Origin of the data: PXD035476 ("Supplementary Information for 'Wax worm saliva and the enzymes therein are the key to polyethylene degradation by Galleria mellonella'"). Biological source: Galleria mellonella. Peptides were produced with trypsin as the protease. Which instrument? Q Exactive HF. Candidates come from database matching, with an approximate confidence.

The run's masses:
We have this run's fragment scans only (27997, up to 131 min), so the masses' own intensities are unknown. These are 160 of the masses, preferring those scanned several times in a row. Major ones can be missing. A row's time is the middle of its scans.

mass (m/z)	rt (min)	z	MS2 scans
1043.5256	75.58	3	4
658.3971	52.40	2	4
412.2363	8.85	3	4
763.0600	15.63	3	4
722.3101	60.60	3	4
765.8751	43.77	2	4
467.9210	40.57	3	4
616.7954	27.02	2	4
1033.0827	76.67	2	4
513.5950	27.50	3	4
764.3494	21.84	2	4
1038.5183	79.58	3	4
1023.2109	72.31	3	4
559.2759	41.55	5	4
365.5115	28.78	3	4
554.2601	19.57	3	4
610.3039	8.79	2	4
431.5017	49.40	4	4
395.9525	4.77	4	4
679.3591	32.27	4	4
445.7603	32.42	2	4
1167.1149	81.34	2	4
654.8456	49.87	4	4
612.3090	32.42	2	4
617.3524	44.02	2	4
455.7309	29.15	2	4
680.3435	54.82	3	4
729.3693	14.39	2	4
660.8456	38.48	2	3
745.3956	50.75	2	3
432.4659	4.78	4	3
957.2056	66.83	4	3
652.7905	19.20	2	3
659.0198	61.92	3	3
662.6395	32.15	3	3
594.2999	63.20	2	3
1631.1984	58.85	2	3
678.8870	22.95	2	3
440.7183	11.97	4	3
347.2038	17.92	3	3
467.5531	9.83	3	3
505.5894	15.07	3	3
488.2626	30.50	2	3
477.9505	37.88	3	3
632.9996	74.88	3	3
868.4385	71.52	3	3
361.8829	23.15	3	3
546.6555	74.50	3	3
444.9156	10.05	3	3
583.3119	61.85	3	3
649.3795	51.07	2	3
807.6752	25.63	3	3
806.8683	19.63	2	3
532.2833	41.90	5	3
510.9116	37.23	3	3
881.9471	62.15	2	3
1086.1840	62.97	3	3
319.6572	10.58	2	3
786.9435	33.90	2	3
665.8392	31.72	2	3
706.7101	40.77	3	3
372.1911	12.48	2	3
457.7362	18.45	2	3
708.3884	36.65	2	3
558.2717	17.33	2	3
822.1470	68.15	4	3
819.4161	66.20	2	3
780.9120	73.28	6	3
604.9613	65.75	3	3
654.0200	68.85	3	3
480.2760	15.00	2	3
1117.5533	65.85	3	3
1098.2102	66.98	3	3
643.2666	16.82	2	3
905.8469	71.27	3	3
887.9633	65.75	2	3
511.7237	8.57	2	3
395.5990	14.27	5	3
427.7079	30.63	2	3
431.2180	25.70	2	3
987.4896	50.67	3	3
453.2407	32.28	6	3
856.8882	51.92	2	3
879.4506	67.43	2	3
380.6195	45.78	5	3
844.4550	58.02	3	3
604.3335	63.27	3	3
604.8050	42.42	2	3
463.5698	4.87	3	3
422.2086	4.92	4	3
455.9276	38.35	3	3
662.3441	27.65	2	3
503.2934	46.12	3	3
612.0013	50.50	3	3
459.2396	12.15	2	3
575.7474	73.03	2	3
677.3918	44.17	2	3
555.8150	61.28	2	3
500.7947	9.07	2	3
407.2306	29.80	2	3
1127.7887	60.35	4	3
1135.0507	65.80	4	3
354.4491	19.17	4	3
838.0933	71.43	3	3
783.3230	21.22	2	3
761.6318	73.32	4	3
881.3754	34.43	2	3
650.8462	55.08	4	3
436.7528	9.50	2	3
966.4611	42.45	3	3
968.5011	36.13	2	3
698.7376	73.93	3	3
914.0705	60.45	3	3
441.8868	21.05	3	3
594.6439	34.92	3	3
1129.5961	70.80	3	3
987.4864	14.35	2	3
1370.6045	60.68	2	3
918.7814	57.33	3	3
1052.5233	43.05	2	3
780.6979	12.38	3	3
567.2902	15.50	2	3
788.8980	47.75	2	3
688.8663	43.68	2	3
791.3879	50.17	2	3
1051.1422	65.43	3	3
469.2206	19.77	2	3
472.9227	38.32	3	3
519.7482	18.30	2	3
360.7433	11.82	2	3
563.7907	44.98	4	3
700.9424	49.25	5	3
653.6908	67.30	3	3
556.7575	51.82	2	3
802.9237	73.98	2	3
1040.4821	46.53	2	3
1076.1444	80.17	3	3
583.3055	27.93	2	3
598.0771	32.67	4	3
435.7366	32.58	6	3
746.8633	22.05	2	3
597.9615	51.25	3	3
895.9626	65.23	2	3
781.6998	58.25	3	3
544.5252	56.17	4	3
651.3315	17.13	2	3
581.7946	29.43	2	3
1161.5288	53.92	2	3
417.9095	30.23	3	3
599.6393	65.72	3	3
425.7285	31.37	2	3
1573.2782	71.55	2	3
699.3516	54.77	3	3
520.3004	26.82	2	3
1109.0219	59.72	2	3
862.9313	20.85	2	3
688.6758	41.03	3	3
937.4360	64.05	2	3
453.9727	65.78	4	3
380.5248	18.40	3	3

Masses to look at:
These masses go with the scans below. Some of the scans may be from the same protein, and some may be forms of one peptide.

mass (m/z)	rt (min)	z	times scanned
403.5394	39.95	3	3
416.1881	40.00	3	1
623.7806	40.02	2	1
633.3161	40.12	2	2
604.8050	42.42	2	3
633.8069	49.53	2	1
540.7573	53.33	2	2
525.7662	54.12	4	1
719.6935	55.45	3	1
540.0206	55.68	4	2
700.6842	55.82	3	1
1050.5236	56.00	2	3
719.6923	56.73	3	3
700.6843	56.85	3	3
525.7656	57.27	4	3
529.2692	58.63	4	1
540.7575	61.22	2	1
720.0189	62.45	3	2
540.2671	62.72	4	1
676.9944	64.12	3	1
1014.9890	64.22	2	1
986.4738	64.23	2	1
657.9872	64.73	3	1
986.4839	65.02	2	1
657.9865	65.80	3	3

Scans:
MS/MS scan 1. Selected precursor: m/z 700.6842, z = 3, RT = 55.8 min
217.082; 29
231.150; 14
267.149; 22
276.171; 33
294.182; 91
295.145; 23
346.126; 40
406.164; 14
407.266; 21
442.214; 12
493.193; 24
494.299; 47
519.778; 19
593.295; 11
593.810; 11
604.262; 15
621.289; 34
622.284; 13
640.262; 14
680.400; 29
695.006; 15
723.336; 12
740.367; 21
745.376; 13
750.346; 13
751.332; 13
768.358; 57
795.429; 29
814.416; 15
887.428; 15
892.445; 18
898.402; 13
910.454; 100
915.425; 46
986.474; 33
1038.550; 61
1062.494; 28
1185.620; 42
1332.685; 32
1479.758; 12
Sequence: KSEEFFFFKDDSVSLFK (99%)
Annotated peaks: y2 +FK (294.182) | y3 +L (407.266) | y4 +S (494.299) | y6 +SV (680.400) | y7 +D (795.429) | y8 +D (910.454) | y9 +K (1038.550) | y9++ (519.778) | y10 +F (1185.620) | y11 +F (1332.685) | y12 +F (1479.758) | y16++ (986.474) | b5 (621.289) | b6 +F (768.358) | b7 +F (915.425) | b8 +F (1062.494) | y2-H2O (276.171) | y8-H2O (892.445) | b5-NH3 (604.262) | b6-H2O (750.346) | b6-NH3 (751.332) | b7-NH3 (898.402) | a5 (593.295) | a6 (740.367) | a7 (887.428) | parent-NH3+++ (695.006) | internal SE (217.082) | internal FF-CO (267.149) | internal FF (295.145) | internal SEE (346.126) | internal EEF (406.164) | internal FFF (442.214) | internal SEEF (493.193)

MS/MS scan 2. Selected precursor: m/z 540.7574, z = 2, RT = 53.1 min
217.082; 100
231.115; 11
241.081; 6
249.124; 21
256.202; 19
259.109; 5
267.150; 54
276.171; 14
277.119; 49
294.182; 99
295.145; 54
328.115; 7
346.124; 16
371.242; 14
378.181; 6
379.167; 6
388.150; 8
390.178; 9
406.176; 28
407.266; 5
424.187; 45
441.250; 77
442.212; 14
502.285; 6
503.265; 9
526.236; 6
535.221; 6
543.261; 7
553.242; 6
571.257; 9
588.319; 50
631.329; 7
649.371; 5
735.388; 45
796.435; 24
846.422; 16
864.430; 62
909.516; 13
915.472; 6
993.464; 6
Sequence: SEEFFFFK (99%)
Annotated peaks: y2 +FK (294.182) | y3 +F (441.250) | y4 +F (588.319) | y5 +F (735.388) | y6 +E (864.430) | y7 +E (993.464) | b2 +SE (217.082) | b3 +E (346.124) | y2-H2O (276.171) | y6-H2O (846.422) | b3-H2O (328.115) | internal EF-CO (249.124) | internal EF-H2O (259.109) | internal FF-CO (267.150) | internal EF (277.119) | internal FF (295.145) | internal EFF-H2O (406.176) | internal EFF (424.187) | internal FFF (442.212) | internal EFFF (571.257)

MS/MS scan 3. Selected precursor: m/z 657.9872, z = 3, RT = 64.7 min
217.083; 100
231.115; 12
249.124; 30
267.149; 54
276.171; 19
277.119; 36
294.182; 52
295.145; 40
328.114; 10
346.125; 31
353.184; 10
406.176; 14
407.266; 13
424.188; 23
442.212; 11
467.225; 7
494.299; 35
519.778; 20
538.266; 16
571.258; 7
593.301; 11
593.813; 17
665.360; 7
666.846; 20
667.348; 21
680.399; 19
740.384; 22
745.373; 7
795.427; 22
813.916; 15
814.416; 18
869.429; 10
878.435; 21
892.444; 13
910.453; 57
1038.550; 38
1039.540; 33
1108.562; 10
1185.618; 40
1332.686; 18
Relative to scan 1, the neutral mass is about 128.09 Da lighter. The peaks in common include that scan's y4, y6, y7, y8, y9, y9++, y10 and y11.
Sequence: SEEFFFFKDDSVSLFK (99%)
Annotated peaks: y2 +FK (294.182) | y3 +L (407.266) | y4 +S (494.299) | y6 +SV (680.399) | y7 +D (795.427) | y8 +D (910.453) | y9 +K (1038.550) | y9++ (519.778) | y10 +F (1185.618) | y11 +F (1332.686) | y11++ (666.846) | y12++ +F (740.384) | y13++ +F (813.916) | y14++ +E (878.435) | b2 +SE (217.083) | b3 +E (346.125) | y2-H2O (276.171) | y8-H2O (892.444) | y14-H2O++ (869.429) | b3-H2O (328.114) | internal EF-CO (249.124) | internal FF-CO (267.149) | internal EF (277.119) | internal FF (295.145) | internal EFF-H2O (406.176) | internal EFF (424.188) | internal FFF (442.212) | internal FFKD (538.266) | internal EFFF (571.258) | y11++ isotope (667.348) | y13++ isotope (814.416)

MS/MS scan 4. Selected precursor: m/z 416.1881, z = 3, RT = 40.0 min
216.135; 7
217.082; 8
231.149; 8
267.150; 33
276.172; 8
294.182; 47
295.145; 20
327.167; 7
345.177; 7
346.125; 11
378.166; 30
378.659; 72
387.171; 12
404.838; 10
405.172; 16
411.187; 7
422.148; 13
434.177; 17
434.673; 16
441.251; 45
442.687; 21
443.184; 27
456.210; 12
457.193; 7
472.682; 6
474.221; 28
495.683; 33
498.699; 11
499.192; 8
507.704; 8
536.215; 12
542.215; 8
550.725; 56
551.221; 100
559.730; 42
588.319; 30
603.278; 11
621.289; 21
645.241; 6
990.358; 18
Sequence: not identified

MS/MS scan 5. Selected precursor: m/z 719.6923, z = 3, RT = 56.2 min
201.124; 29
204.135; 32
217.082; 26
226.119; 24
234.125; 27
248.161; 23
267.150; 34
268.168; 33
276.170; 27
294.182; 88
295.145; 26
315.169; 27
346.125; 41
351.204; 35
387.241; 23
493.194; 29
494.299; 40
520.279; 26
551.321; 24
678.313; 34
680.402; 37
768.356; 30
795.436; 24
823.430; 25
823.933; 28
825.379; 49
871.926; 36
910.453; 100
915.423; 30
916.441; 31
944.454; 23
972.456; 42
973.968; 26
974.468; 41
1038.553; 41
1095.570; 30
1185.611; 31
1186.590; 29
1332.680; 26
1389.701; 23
Sequence: unassigned

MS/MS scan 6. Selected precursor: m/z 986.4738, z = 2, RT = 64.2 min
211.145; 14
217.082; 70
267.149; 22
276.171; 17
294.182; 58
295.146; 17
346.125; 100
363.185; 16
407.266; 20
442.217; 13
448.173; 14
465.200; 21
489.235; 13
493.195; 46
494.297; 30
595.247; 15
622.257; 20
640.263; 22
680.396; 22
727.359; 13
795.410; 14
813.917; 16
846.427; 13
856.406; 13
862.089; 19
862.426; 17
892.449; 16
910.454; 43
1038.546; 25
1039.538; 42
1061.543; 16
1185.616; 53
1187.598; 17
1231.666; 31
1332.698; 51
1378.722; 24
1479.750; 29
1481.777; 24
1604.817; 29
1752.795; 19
Same neutral mass as scan 3, in a different charge state. Shared peaks include that scan's y3, y4, y6, y8, y9, y10, y11 and y13++.
Sequence: SEEFFFFKDDSVSLFK (99%)
Annotated peaks: y2 +FK (294.182) | y3 +L (407.266) | y4 +S (494.297) | y6 +SV (680.396) | y8 +DD (910.454) | y9 +K (1038.546) | y10 +F (1185.616) | y11 +F (1332.698) | y12 +F (1479.750) | y13++ +F (813.917) | b2 +SE (217.082) | b3 +E (346.125) | b4 +F (493.195) | b5 +F (640.263) | y2-H2O (276.171) | y8-H2O (892.449) | b5-H2O (622.257) | a4 (465.200) | internal FF-CO (267.149) | internal FF (295.146) | internal FFF (442.217)

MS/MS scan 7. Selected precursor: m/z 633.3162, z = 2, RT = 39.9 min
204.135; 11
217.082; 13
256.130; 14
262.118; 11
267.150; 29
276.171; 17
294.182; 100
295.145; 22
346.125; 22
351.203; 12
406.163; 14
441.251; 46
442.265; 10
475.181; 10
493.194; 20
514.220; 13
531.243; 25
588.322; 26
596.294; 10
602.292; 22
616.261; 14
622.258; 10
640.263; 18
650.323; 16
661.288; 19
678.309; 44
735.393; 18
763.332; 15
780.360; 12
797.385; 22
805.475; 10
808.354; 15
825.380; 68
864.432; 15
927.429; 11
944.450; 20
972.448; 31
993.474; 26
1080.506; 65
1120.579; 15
Relative to scan 2, this peptide measures about 185.12 Da heavier. Shared peaks include that scan's y2, y3, y4, y5, y6 and y7. Moved by the same mass: scan 2's b3 to 531.243 (b4 here).
Sequence: (+57.02)-KSEEFFFFK (75%); K(+57.02)SEEFFFFK (15%)
The site of the modification is ambiguous.
Annotated peaks under the best match: y2 +FK (294.182) | y3 +F (441.251) | y4 +F (588.322) | y5 +F (735.393) | y6 +E (864.432) | y7 +E (993.474) | y8 +S (1080.506) | b4 (531.243) | b5 +F (678.309) | b6 +F (825.380) | b7 +F (972.448) | y2-H2O (276.171) | b2-NH3 (256.130) | b4-NH3 (514.220) | b5-NH3 (661.288) | b6-NH3 (808.354) | a6 (797.385) | a7 (944.450) | internal SE (217.082) | internal FF-CO (267.150) | internal FF (295.145) | internal SEE (346.125) | internal EEF (406.163) | internal SEEF (493.194)

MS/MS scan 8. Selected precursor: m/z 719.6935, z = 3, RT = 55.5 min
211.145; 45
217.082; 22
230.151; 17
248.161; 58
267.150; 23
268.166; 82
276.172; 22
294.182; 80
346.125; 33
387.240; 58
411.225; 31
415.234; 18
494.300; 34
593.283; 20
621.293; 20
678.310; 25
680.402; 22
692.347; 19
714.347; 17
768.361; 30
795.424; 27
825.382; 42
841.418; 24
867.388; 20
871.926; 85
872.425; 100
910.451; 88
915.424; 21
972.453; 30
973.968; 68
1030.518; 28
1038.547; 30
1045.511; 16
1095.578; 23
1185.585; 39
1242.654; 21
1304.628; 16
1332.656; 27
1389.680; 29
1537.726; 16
Sequence: KSEEFFFFK(+57.02)DDSVSLFK (45%); K(+57.02)SEEFFFFKDDSVSLFK (15%); (+57.02)-KSEEFFFFKDDSVSLFK (5%); something unlisted (35%)
The site of the modification is ambiguous.
Annotated peaks under the best match: y2 +FK (294.182) | y4 +SL (494.300) | y6 +SV (680.402) | y7 +D (795.424) | y8 +D (910.451) | y9 +K(+57.02) (1095.578) | y10 +F (1242.654) | y11 +F (1389.680) | b5 (621.293) | b6 +F (768.361) | b7 +F (915.424) | y2-H2O (276.172) | b14-NH3++ (867.388) | internal SEE (346.125)

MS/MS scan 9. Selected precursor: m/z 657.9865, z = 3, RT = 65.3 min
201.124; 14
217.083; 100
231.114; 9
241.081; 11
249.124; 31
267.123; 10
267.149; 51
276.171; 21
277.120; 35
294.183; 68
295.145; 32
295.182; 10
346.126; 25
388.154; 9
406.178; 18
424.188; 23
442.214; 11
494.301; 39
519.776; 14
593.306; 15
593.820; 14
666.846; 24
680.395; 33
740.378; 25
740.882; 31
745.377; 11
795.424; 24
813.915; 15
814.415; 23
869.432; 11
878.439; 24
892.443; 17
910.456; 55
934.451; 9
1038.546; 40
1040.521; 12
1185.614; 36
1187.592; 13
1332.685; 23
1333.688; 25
Same precursor as scan 3. Recurring here: scan 3's y9, y9++, y10, y11, y11++, y12++, y13++ and y14++.
Sequence: SEEFFFFKDDSVSLFK (99%)
Annotated peaks: y2 +FK (294.183) | y4 +SL (494.301) | y6 +SV (680.395) | y7 +D (795.424) | y8 +D (910.456) | y9 +K (1038.546) | y9++ (519.776) | y10 +F (1185.614) | y10++ (593.306) | y11 +F (1332.685) | y11++ (666.846) | y12++ +F (740.378) | y13++ +F (813.915) | y14++ +E (878.439) | b2 +SE (217.083) | b3 +E (346.126) | y2-H2O (276.171) | y8-H2O (892.443) | y14-H2O++ (869.432) | y15-NH3++ (934.451) | internal SL (201.124) | internal EF-CO (249.124) | internal FF-CO (267.149) | internal EF (277.120) | internal FF (295.145) | internal EFF-H2O (406.178) | internal EFF (424.188) | internal FFF (442.214) | y12++ isotope (740.882) | y13++ isotope (814.415) | y11 isotope (1333.688)

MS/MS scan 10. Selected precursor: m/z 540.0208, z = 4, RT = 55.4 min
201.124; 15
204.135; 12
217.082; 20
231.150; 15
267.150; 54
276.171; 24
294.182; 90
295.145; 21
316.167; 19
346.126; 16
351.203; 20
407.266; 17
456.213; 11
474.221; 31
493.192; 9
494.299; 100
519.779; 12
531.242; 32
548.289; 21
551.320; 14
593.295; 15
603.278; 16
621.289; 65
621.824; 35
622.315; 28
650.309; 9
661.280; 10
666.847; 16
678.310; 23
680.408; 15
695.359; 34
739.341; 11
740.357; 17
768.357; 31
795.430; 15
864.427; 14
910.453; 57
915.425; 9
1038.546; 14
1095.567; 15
Against scan 1, the neutral mass is about 57.02 Da heavier. The peaks in common include scan 1's b5, b6, b7, y2, y3, y4, y7 and y8. Shifted by that mass, divided by the ion's charge: scan 1's y9 to 1095.567, y9++ to 548.289.
Sequence: KSEEFFFFK(+57.02)DDSVSLFK (70%); something unlisted (30%)
Annotated peaks: y2 +FK (294.182) | y3 +L (407.266) | y3++ (204.135) | y4 +S (494.299) | y7 +DSV (795.430) | y8 +D (910.453) | y9 +K(+57.02) (1095.567) | y9++ (548.289) | y10++ +F (621.824) | y11++ +F (695.359) | b4 (474.221) | b5 +F (621.289) | b6 +F (768.357) | b7 +F (915.425) | b11++ (739.341) | y2-H2O (276.171) | b4-H2O (456.213) | b5-H2O (603.278) | a5 (593.295) | internal SL (201.124) | internal SE (217.082) | internal FF-CO (267.150) | internal FF (295.145) | internal SEE (346.126) | internal SEEF (493.192)

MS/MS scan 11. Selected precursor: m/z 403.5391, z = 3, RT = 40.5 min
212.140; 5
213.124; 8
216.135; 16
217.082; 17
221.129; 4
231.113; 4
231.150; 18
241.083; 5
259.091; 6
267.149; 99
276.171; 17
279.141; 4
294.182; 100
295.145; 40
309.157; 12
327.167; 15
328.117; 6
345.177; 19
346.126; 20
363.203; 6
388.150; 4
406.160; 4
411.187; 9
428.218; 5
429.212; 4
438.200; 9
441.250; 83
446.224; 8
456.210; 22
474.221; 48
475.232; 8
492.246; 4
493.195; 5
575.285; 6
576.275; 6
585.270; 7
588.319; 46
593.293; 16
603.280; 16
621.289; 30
Compared with scan 2, this peptide measures about 128.10 Da heavier. Shared peaks include that scan's y2, y3 and y4. Moved by the same mass: scan 2's b2 to 345.177 (b3 here), b3 to 474.221 (b4 here).
Sequence: KSEEFFFFK (98%)
Annotated peaks: y2 +FK (294.182) | y3 +F (441.250) | y3++ (221.129) | y4 +F (588.319) | b2 +KS (216.135) | b3 +E (345.177) | b4 +E (474.221) | b5 +F (621.289) | y2-H2O (276.171) | b3-H2O (327.167) | b4-H2O (456.210) | b5-H2O (603.280) | a4 (446.224) | a5 (593.293) | internal SE (217.082) | internal EE-H2O (241.083) | internal EE (259.091) | internal FF-CO (267.149) | internal FF (295.145) | internal SEE-H2O (328.117) | internal SEE (346.126) | internal EEF-H2O (388.150) | internal EEF (406.160) | internal SEEF (493.195)

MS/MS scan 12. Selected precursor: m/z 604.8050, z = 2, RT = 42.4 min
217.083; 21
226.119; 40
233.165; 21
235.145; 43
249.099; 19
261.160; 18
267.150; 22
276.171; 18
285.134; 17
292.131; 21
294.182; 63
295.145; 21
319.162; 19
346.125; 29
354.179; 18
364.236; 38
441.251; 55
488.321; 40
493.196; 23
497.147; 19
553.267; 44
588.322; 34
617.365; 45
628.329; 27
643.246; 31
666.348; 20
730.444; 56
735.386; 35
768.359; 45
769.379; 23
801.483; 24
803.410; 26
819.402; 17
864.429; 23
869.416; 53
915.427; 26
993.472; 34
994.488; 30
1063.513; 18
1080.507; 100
Same neutral mass as scan 11, at another charge, but 2 min later. Shared peaks include that scan's y2, y3 and y4.
Sequence: KSEEFFFFK (99%)
Annotated peaks: y2 +FK (294.182) | y3 +F (441.251) | y4 +F (588.322) | y5 +F (735.386) | y6 +E (864.429) | y7 +E (993.472) | y8 +S (1080.507) | b6 (768.359) | b7 +F (915.427) | y2-H2O (276.171) | internal SEE (346.125) | internal SEEF (493.196)

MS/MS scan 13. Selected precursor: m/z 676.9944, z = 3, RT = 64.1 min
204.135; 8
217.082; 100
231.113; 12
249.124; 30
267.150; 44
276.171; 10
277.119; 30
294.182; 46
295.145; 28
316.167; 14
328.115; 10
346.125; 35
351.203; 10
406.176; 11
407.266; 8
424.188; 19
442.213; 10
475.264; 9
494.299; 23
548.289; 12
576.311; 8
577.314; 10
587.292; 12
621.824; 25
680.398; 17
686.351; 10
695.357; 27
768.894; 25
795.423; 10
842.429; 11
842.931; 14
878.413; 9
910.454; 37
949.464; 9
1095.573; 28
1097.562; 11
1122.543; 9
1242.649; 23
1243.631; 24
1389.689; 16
Relative to scan 3, the neutral mass is about 57.02 Da heavier. Shared peaks include scan 3's b2, b3, y2, y3, y4, y6, y7 and y8. Shifted by that mass, divided by the ion's charge: that scan's y9 to 1095.573, y9++ to 548.289, y10 to 1242.649, y11++ to 695.357, y12++ to 768.894.
Sequence: SEEFFFFK(+57.02)DDSVSLFK (70%); something unlisted (30%)
Annotated peaks: y2 +FK (294.182) | y3 +L (407.266) | y3++ (204.135) | y4 +S (494.299) | y6 +SV (680.398) | y7 +D (795.423) | y8 +D (910.454) | y9 +K(+57.02) (1095.573) | y9++ (548.289) | y10 +F (1242.649) | y10++ (621.824) | y11++ +F (695.357) | y12++ +F (768.894) | y13++ +F (842.429) | b2 +SE (217.082) | b3 +E (346.125) | y2-H2O (276.171) | y11-H2O++ (686.351) | b3-H2O (328.115) | internal EF-CO (249.124) | internal FF-CO (267.150) | internal EF (277.119) | internal FF (295.145) | internal EFF-H2O (406.176) | internal EFF (424.188) | internal FFF (442.213) | y13++ isotope (842.931)

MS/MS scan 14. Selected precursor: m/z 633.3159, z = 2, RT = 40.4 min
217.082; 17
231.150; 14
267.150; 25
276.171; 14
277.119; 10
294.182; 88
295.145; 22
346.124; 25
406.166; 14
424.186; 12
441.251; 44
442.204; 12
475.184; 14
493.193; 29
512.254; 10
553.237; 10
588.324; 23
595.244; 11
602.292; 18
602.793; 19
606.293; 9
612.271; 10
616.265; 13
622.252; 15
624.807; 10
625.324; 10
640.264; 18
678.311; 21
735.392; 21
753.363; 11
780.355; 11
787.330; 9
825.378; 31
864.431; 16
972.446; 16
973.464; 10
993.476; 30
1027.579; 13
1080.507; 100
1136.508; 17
Sequence: K(+57.02)SEEFFFFK (50%); (+57.02)-KSEEFFFFK (40%)
The site of the modification is ambiguous.
Annotated peaks under the best match: y2 +FK (294.182) | y3 +F (441.251) | y4 +F (588.324) | y5 +F (735.392) | y6 +E (864.431) | y7 +E (993.476) | y8 +S (1080.507) | b5 (678.311) | b6 +F (825.378) | b7 +F (972.446) | y2-H2O (276.171) | parent-NH3++ (624.807) | internal SE (217.082) | internal FF-CO (267.150) | internal EF (277.119) | internal FF (295.145) | internal SEE (346.124) | internal EFF (424.186) | internal SEEF (493.193)

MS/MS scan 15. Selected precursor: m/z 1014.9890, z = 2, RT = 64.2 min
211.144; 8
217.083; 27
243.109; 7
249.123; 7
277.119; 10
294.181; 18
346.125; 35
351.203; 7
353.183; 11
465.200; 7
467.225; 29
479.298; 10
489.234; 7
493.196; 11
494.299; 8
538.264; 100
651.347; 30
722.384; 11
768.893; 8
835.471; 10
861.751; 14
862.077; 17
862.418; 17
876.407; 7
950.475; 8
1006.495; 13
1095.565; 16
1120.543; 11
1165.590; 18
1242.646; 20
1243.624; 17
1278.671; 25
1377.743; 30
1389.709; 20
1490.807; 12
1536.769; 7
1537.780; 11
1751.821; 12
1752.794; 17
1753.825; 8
Sequence: SEEFFFFK(+57.02)DDSVSLFK (40%); SEEFFFFKD(+57.02)DSVSLFK (15%); SEEFFFFKDD(+57.02)SVSLFK (15%); something unlisted (30%)
The site of the modification is ambiguous.
Annotated peaks under the best match: y2 +FK (294.181) | y4 +SL (494.299) | y9 (1095.565) | y10 +F (1242.646) | y11 +F (1389.709) | y12 +F (1536.769) | y12++ (768.893) | b2 +SE (217.083) | b3 +E (346.125) | b4 +F (493.196) | a4 (465.200) | y12 isotope (1537.780)

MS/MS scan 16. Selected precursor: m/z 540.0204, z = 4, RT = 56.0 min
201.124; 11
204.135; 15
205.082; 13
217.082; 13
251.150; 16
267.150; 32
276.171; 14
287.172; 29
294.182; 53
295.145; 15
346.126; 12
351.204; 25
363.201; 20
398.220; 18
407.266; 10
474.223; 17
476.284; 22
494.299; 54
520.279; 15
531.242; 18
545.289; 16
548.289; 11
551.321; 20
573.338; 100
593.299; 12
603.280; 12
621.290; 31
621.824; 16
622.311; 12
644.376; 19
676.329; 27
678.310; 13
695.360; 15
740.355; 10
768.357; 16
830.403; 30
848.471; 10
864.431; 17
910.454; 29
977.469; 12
Compared with scan 1, this peptide measures about 57.02 Da heavier. Recurring here: that scan's b5, b6, y2, y3, y4 and y8. Moved by the same mass, divided by the ion's charge: that scan's y9++ to 548.289.
Sequence: KSEEFFFFK(+57.02)DDSVSLFK (85%); something unlisted (15%)
Annotated peaks: y2 +FK (294.182) | y3 +L (407.266) | y3++ (204.135) | y4 +S (494.299) | y7++ +DSV (398.220) | y8 +D (910.454) | y9++ +K(+57.02) (548.289) | y10++ +F (621.824) | y11++ +F (695.360) | b4 (474.223) | b5 +F (621.290) | b6 +F (768.357) | y2-H2O (276.171) | y4-H2O (476.284) | b5-H2O (603.280) | internal SEE (346.126)

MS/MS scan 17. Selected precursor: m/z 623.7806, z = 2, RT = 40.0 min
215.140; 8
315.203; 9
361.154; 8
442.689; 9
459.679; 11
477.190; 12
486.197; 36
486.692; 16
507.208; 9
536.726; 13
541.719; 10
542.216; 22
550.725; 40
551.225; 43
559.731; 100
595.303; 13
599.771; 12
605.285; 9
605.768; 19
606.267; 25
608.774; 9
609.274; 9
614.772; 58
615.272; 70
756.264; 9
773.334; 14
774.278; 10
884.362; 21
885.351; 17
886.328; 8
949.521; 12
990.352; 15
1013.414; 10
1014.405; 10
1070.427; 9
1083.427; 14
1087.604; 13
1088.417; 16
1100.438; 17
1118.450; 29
Sequence: no reliable match

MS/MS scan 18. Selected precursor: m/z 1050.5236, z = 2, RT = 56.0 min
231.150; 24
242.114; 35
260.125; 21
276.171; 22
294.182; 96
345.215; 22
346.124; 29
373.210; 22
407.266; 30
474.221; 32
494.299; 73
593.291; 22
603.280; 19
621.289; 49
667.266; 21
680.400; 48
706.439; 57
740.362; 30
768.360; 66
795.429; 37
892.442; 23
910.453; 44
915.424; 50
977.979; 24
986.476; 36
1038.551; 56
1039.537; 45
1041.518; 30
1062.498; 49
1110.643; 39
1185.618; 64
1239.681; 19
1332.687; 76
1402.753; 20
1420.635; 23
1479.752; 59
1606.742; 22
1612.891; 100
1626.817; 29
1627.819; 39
Same neutral mass as scan 1, in a different charge state and at about the same time. The peaks in common include that scan's y6, y7, y8, y9, y10, y11, y12 and y16++.
Sequence: KSEEFFFFKDDSVSLFK (99%)
Annotated peaks: y2 +FK (294.182) | y3 +L (407.266) | y4 +S (494.299) | y6 +SV (680.400) | y7 +D (795.429) | y8 +D (910.453) | y9 +K (1038.551) | y10 +F (1185.618) | y11 +F (1332.687) | y12 +F (1479.752) | y13 +F (1626.817) | y16++ +SEE (986.476) | b4 (474.221) | b5 +F (621.289) | b6 +F (768.360) | b7 +F (915.424) | b8 +F (1062.498) | b11 +KDD (1420.635) | b13 +SV (1606.742) | y2-H2O (276.171) | y8-H2O (892.442) | b5-H2O (603.280) | a5 (593.291) | a6 (740.362) | parent-H2O++ (1041.518) | internal SEE (346.124) | y13 isotope (1627.819)

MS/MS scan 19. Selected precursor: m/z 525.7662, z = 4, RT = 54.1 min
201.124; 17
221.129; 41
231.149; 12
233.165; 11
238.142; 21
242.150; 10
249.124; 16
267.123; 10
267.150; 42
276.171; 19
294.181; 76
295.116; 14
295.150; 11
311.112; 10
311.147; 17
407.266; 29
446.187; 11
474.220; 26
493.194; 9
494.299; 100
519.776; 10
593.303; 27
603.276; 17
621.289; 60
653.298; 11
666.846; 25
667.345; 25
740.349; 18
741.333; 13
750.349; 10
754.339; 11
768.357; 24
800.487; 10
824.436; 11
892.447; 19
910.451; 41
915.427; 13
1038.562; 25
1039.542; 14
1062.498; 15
The same neutral mass as scan 18, at another charge, but 2 min earlier. Shared peaks include scan 18's b5, b6, b7, b8, y2, y3, y4 and y8.
Sequence: KSEEFFFFKDDSVSLFK (99%)
Annotated peaks: y2 +FK (294.181) | y3 +L (407.266) | y4 +S (494.299) | y8 (910.451) | y9++ +K (519.776) | y10++ +F (593.303) | y11++ +F (666.846) | b4 (474.220) | b5 +F (621.289) | b5++ (311.147) | b6 +F (768.357) | b7 +F (915.427) | b8 +F (1062.498) | b12++ (754.339) | y2-H2O (276.171) | y8-H2O (892.447) | b5-H2O (603.276) | b6-H2O (750.349) | internal SL (201.124) | internal KDDS (446.187) | internal SEEF (493.194) | y11++ isotope (667.345)

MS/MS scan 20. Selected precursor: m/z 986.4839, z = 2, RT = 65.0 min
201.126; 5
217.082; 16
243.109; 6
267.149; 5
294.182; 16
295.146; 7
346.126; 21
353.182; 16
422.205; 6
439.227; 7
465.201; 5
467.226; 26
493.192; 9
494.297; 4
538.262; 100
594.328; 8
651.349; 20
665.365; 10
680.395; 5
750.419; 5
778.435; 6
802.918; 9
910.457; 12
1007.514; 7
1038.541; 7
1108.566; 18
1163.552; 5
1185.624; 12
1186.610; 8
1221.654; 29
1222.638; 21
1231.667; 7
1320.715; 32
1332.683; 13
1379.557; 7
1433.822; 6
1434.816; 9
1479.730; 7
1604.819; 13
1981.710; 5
The same neutral mass as scan 3, at another charge and at about the same time. Recurring here: scan 3's b3, y2, y4, y6, y8, y9, y10 and y11.
Sequence: SEEFFFFKDDSVSLFK (90%)
Annotated peaks: y2 +FK (294.182) | y4 +SL (494.297) | y6 +SV (680.395) | y8 +DD (910.457) | y9 +K (1038.541) | y10 +F (1185.624) | y11 +F (1332.683) | y12 +F (1479.730) | b2 +SE (217.082) | b3 +E (346.126) | b4 +F (493.192) | b11 (1379.557) | a4 (465.201) | internal FFKD (538.262)

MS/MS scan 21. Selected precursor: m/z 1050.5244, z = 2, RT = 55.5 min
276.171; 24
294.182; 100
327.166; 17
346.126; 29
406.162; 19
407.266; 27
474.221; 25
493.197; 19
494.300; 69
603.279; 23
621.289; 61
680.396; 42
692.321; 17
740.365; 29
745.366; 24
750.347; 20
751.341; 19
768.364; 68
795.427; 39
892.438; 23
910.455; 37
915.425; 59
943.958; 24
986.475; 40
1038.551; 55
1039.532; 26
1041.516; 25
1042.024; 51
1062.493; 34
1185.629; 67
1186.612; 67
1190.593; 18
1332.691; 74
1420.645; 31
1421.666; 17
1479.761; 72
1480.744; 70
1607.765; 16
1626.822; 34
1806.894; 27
The same neutral mass as scan 19, in a different charge state. The peaks in common include that scan's b5, b6, b7, b8, y2, y3, y4 and y8.
Sequence: KSEEFFFFKDDSVSLFK (99%)
Annotated peaks: y2 +FK (294.182) | y3 +L (407.266) | y4 +S (494.300) | y6 +SV (680.396) | y7 +D (795.427) | y8 +D (910.455) | y9 +K (1038.551) | y10 +F (1185.629) | y11 +F (1332.691) | y12 +F (1479.761) | y13 +F (1626.822) | y16++ +SEE (986.475) | b4 (474.221) | b5 +F (621.289) | b6 +F (768.364) | b7 +F (915.425) | b8 +F (1062.493) | b9 +K (1190.593) | b11 +DD (1420.645) | y2-H2O (276.171) | y8-H2O (892.438) | b3-H2O (327.166) | b5-H2O (603.279) | b6-H2O (750.347) | b6-NH3 (751.341) | a6 (740.365) | parent-H2O++ (1041.516) | internal SEE (346.126) | internal EEF (406.162) | internal SEEF (493.197) | parent-H2O++ isotope (1042.024)

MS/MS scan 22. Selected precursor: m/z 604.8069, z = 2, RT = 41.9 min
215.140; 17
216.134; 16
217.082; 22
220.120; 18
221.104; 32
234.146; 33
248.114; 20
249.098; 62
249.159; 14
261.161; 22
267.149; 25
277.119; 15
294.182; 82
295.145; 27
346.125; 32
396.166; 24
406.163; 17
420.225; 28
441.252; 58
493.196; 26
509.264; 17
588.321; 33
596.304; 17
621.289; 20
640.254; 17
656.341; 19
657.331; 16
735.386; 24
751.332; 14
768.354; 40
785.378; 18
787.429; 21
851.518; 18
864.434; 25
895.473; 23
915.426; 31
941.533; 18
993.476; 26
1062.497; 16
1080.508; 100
The same neutral mass as scan 11, at another charge. Shared peaks include that scan's b2, b5, y2, y3 and y4.
Sequence: KSEEFFFFK (99%)
Annotated peaks: y2 +FK (294.182) | y3 +F (441.252) | y4 +F (588.321) | y5 +F (735.386) | y6 +E (864.434) | y7 +E (993.476) | y8 +S (1080.508) | b2 +KS (216.134) | b5 +EEF (621.289) | b6 +F (768.354) | b7 +F (915.426) | b8 +F (1062.497) | b6-NH3 (751.332) | internal SE (217.082) | internal FF-CO (267.149) | internal EF (277.119) | internal FF (295.145) | internal SEE (346.125) | internal EEF (406.163) | internal SEEF (493.196)

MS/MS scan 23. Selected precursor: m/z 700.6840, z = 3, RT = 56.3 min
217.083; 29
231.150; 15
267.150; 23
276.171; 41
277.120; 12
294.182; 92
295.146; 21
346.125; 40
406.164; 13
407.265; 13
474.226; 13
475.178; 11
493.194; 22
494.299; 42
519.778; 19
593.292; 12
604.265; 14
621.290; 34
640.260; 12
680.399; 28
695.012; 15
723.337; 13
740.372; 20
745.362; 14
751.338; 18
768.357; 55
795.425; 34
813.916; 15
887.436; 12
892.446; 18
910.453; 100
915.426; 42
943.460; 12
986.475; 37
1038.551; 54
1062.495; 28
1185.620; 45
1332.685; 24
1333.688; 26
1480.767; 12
The same precursor as scan 1. Shared peaks include scan 1's y6, y7, y8, y9, y9++, y10, y11 and y16++.
Sequence: KSEEFFFFKDDSVSLFK (99%)
Annotated peaks: y2 +FK (294.182) | y3 +L (407.265) | y4 +S (494.299) | y6 +SV (680.399) | y7 +D (795.425) | y8 +D (910.453) | y9 +K (1038.551) | y9++ (519.778) | y10 +F (1185.620) | y11 +F (1332.685) | y13++ +FF (813.916) | y16++ +SEE (986.475) | b4 (474.226) | b5 +F (621.290) | b6 +F (768.357) | b7 +F (915.426) | b8 +F (1062.495) | y2-H2O (276.171) | y8-H2O (892.446) | b5-NH3 (604.265) | b6-NH3 (751.338) | a5 (593.292) | a7 (887.436) | parent-NH3+++ (695.012) | internal SE (217.083) | internal FF-CO (267.150) | internal EF (277.120) | internal FF (295.146) | internal SEE (346.125) | internal EEF (406.164) | internal SEEF (493.194) | y11 isotope (1333.688)

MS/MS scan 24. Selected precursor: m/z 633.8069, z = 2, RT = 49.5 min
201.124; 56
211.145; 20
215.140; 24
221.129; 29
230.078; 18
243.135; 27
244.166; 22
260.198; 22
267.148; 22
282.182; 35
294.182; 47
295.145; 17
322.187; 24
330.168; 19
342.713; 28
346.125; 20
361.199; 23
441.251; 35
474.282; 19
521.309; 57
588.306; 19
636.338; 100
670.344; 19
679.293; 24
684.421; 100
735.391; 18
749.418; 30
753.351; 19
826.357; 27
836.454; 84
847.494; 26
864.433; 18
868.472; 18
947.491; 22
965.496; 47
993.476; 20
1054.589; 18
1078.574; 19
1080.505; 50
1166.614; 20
Compared with scan 22, the neutral mass is about 58.00 Da heavier. The peaks in common include that scan's y2, y3, y5, y6, y7 and y8. Shifted by that mass: scan 22's b5 to 679.293, b6 to 826.357.
Sequence: K(+58.01)SEEFFFFK (75%); something unlisted (25%)
Annotated peaks: y2 +FK (294.182) | y3 +F (441.251) | y5 +FF (735.391) | y6 +E (864.433) | y7 +E (993.476) | y8 +S (1080.505) | b5 (679.293) | b6 +F (826.357)

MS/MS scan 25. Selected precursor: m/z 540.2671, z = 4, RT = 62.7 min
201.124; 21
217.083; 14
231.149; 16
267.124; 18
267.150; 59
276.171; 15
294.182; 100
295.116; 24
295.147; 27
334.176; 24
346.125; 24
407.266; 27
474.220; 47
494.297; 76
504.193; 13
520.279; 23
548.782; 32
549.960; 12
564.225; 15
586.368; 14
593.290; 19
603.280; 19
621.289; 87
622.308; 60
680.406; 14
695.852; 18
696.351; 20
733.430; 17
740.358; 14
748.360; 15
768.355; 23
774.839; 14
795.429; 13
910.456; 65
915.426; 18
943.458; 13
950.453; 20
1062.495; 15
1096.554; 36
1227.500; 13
Compared with scan 16, this peptide measures about 0.99 Da heavier. Recurring here: that scan's b4, b5, b6, y2, y3, y4 and y8. Shifted by that mass, divided by the ion's charge: scan 16's y9++ to 548.782, y10++ to 622.308, y11++ to 695.852.
Sequence: KSEEFFFFK(+58.01)DDSVSLFK (75%); something unlisted (25%)
Annotated peaks: y2 +FK (294.182) | y3 +L (407.266) | y4 +S (494.297) | y6 +SV (680.406) | y7 +D (795.429) | y8 +D (910.456) | y9 +K(+58.01) (1096.554) | y9++ (548.782) | y10++ +F (622.308) | y11++ +F (695.852) | b4 (474.220) | b5 +F (621.289) | b6 +F (768.355) | b7 +F (915.426) | b8 +F (1062.495) | y2-H2O (276.171) | b5-H2O (603.280) | b12-NH3++ (774.839) | a5 (593.290) | a6 (740.358) | internal SL (201.124) | internal SE (217.083) | internal FF-CO (267.150) | internal FF (295.147) | internal FK(+58.01) (334.176) | internal SEE (346.125) | internal K(+58.01)DDS (504.193) | y11++ isotope (696.351)

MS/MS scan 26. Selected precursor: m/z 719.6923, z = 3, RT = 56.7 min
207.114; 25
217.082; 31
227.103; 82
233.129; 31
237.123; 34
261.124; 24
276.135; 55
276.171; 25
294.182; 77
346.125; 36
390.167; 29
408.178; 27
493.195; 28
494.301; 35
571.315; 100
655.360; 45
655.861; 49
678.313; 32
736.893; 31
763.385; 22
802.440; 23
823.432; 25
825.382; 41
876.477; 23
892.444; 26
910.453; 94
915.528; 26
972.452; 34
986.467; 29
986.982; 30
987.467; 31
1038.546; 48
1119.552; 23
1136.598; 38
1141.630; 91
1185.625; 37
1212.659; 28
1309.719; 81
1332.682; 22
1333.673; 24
The same neutral mass as scan 16, at another charge. A modification may sit on another residue here, which would move the fragments between the two sites. The peaks in common include that scan's y2, y4 and y8.
Sequence: K(+57.02)SEEFFFFKDDSVSLFK (55%); (+57.02)-KSEEFFFFKDDSVSLFK (30%); something unlisted (15%)
The site of the modification is ambiguous.
Annotated peaks under the best match: y2 +FK (294.182) | y4 +SL (494.301) | y8 (910.453) | y9 +K (1038.546) | y10 +F (1185.625) | y11 +F (1332.682) | y16++ (986.467) | b5 (678.313) | b6 +F (825.382) | b7 +F (972.452) | y2-H2O (276.171) | y8-H2O (892.444) | internal SEE (346.125) | internal SEEF (493.195)

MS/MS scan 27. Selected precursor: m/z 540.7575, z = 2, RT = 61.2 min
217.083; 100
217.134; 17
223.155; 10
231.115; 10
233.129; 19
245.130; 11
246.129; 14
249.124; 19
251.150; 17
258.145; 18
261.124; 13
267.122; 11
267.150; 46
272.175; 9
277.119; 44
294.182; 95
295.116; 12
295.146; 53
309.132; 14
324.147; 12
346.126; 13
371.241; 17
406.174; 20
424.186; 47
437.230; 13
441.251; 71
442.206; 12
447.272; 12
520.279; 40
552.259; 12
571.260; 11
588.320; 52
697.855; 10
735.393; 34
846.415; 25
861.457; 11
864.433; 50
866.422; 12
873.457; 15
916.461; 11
Same precursor as scan 2, but 8 min later. Recurring here: scan 2's b2, b3, y2, y3, y4, y5 and y6.
Sequence: SEEFFFFK (99%)
Annotated peaks: y2 +FK (294.182) | y3 +F (441.251) | y4 +F (588.320) | y5 +F (735.393) | y6 +E (864.433) | b2 +SE (217.083) | b3 +E (346.126) | y6-H2O (846.415) | internal EF-CO (249.124) | internal FF-CO (267.150) | internal EF (277.119) | internal FF (295.146) | internal EFF-H2O (406.174) | internal EFF (424.186) | internal EFFF (571.260)

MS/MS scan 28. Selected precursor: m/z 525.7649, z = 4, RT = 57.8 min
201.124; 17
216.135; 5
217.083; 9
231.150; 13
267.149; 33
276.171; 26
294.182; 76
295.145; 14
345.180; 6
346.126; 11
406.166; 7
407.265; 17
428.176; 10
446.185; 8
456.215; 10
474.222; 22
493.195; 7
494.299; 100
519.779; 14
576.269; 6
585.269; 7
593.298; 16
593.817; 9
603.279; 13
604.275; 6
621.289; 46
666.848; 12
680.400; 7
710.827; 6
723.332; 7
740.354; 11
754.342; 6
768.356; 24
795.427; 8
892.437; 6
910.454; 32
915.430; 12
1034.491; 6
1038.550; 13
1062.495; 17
The same neutral mass as scan 1, in a different charge state, but 2 min later. The peaks in common include that scan's y2, y3, y4, y6, y7, y8, y9 and y9++.
Sequence: KSEEFFFFKDDSVSLFK (99%)
Annotated peaks: y2 +FK (294.182) | y3 +L (407.265) | y4 +S (494.299) | y6 +SV (680.400) | y7 +D (795.427) | y8 +D (910.454) | y9 +K (1038.550) | y9++ (519.779) | y11++ +FF (666.848) | b2 +KS (216.135) | b3 +E (345.180) | b4 +E (474.222) | b5 +F (621.289) | b6 +F (768.356) | b7 +F (915.430) | b8 +F (1062.495) | b11++ +KDD (710.827) | b12++ +S (754.342) | y2-H2O (276.171) | y8-H2O (892.437) | b4-H2O (456.215) | b5-H2O (603.279) | a5 (593.298) | internal SL (201.124) | internal SE (217.083) | internal FF-CO (267.149) | internal FF (295.145) | internal SEE (346.126) | internal SEEF (493.195)

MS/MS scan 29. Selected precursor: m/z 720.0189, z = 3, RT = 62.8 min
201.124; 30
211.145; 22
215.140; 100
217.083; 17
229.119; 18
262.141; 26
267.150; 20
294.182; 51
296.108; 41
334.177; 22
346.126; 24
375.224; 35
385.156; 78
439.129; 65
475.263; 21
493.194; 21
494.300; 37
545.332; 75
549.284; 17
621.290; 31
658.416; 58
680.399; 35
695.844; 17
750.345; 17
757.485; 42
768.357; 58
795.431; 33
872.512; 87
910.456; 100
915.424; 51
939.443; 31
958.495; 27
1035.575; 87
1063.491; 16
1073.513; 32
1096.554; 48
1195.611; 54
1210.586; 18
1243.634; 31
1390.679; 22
Compared with scan 16, this peptide measures about 0.98 Da heavier. Shared peaks include scan 16's b5, b6, y2, y4 and y8. Moved by the same mass, divided by the ion's charge: scan 16's y11++ to 695.844.
Sequence: KSEEFFFFK(+58.01)DDSVSLFK (75%); something unlisted (25%)
Annotated peaks: y2 +FK (294.182) | y4 +SL (494.300) | y6 +SV (680.399) | y7 +D (795.431) | y8 +D (910.456) | y9 +K(+58.01) (1096.554) | y10 +F (1243.634) | y11 +F (1390.679) | y11++ (695.844) | b5 (621.290) | b6 +F (768.357) | b7 +F (915.424) | b6-H2O (750.345) | internal SEE (346.126) | internal SEEF (493.194)

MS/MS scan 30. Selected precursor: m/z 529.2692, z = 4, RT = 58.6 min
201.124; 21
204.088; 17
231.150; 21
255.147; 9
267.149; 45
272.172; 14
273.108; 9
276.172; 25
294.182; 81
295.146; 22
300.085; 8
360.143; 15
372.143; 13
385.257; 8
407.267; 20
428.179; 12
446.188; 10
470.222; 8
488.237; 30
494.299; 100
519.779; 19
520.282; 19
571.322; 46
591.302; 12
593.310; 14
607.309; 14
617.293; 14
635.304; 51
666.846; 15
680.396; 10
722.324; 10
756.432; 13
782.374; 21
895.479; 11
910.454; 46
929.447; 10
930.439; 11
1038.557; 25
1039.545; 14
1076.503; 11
Sequence: KSEE(+14.02)FFFFKDDSVSLFK (45%); KSE(+14.02)EFFFFKDDSVSLFK (45%); something unlisted (10%)
The site of the modification is ambiguous.
Annotated peaks under the best match: y2 +FK (294.182) | y3 +L (407.267) | y4 +S (494.299) | y6 +SV (680.396) | y8 +DD (910.454) | y9 +K (1038.557) | y9++ (519.779) | y10++ +F (593.310) | y11++ +F (666.846) | b4 (488.237) | b5 +F (635.304) | b6 +F (782.374) | b7 +F (929.447) | b8 +F (1076.503) | y2-H2O (276.172) | b4-H2O (470.222) | b5-H2O (617.293) | a5 (607.309) | internal SL (201.124) | internal FF-CO (267.149) | internal EE(+14.02) (273.108) | internal FF (295.146) | internal SEE(+14.02) (360.143) | internal KDDS (446.188) | y9++ isotope (520.282)

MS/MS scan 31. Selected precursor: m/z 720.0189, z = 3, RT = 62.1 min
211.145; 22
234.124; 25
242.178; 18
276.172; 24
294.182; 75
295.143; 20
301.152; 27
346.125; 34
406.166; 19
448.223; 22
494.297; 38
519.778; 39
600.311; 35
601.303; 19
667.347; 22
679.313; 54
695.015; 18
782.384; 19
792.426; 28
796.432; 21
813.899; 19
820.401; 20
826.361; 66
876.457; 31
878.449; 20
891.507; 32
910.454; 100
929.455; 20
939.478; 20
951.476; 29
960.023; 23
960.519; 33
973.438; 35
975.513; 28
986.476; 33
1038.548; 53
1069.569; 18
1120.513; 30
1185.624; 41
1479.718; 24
Against scan 16, this peptide measures about 0.98 Da heavier. The peaks in common include scan 16's y2, y4 and y8.
Sequence: K(+58.01)SEEFFFFKDDSVSLFK (75%); something unlisted (25%)
Annotated peaks: y2 +FK (294.182) | y4 +SL (494.297) | y8 (910.454) | y9 +K (1038.548) | y9++ (519.778) | y10 +F (1185.624) | y14++ (878.449) | y16++ +SE (986.476) | b6 (826.361) | b7 +F (973.438) | b8 +F (1120.513) | y2-H2O (276.172) | internal FF (295.143) | internal SEE (346.125)

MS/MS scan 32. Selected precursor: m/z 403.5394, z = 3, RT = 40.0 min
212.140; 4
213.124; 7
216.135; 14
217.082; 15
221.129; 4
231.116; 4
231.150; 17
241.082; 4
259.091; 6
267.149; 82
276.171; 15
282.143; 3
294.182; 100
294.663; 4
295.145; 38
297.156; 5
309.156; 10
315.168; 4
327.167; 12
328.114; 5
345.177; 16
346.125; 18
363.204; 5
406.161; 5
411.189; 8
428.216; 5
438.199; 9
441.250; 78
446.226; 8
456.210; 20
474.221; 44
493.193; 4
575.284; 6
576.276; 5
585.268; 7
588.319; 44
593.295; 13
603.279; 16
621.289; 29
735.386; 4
The same precursor as scan 11. Shared peaks include that scan's b2, b3, b4, b5, y2, y3, y3++ and y4.
Sequence: KSEEFFFFK (98%)
Annotated peaks: y2 +FK (294.182) | y3 +F (441.250) | y3++ (221.129) | y4 +F (588.319) | y4++ (294.663) | y5 +F (735.386) | b2 +KS (216.135) | b3 +E (345.177) | b4 +E (474.221) | b5 +F (621.289) | y2-H2O (276.171) | b3-H2O (327.167) | b4-H2O (456.210) | b5-H2O (603.279) | a4 (446.226) | a5 (593.295) | internal SE (217.082) | internal EE-H2O (241.082) | internal EE (259.091) | internal FF-CO (267.149) | internal FF (295.145) | internal SEE-H2O (328.114) | internal SEE (346.125) | internal EEF (406.161) | internal SEEF (493.193)

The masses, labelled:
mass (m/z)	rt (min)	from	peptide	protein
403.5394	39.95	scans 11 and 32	KSEEFFFFK	LOC113516268
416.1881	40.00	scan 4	unlabelled	-
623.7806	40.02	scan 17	unlabelled	-
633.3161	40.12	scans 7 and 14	(+57.02)-KSEEFFFFK (site uncertain)	LOC113516268
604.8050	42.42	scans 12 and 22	KSEEFFFFK	LOC113516268
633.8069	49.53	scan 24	K(+58.01)SEEFFFFK (uncertain)	LOC113516268, if the peptide is right
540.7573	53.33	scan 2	SEEFFFFK	LOC113516268
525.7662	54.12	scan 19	KSEEFFFFKDDSVSLFK	LOC113516268
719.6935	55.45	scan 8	KSEEFFFFK(+57.02)DDSVSLFK (only a guess)	LOC113516268, if the peptide is right
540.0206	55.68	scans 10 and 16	KSEEFFFFK(+57.02)DDSVSLFK	LOC113516268
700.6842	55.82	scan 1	KSEEFFFFKDDSVSLFK	LOC113516268
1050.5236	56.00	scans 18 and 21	KSEEFFFFKDDSVSLFK	LOC113516268
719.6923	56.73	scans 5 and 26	K(+57.02)SEEFFFFKDDSVSLFK (site uncertain)	LOC113516268
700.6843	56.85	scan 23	KSEEFFFFKDDSVSLFK	LOC113516268
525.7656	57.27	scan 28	KSEEFFFFKDDSVSLFK	LOC113516268
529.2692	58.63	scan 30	KSEE(+14.02)FFFFKDDSVSLFK (site uncertain)	LOC113516268
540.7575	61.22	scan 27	SEEFFFFK	LOC113516268
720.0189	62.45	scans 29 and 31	KSEEFFFFK(+58.01)DDSVSLFK (uncertain)	LOC113516268, if the peptide is right
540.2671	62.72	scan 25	KSEEFFFFK(+58.01)DDSVSLFK (uncertain)	LOC113516268, if the peptide is right
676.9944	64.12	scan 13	SEEFFFFK(+57.02)DDSVSLFK (uncertain)	LOC113516268, if the peptide is right
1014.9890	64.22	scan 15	SEEFFFFK(+57.02)DDSVSLFK (only a guess)	LOC113516268, if the peptide is right
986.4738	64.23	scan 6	SEEFFFFKDDSVSLFK	LOC113516268
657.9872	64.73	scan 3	SEEFFFFKDDSVSLFK	LOC113516268
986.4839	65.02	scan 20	SEEFFFFKDDSVSLFK	LOC113516268
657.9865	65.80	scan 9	SEEFFFFKDDSVSLFK	LOC113516268

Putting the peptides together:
- Scans 1, 2, 3, 6, 7, 9, 11, 12, 14, 16, 18, 19, 20, 21, 22, 23, 26, 27, 28, 30 and 32: 4 peptides of Arylphorin (LOC113516268, Q24995). These scans cover residues 572-588 of its 702 residues. Scans 8, 10, 13, 15, 24, 25, 29 and 31 may belong here too.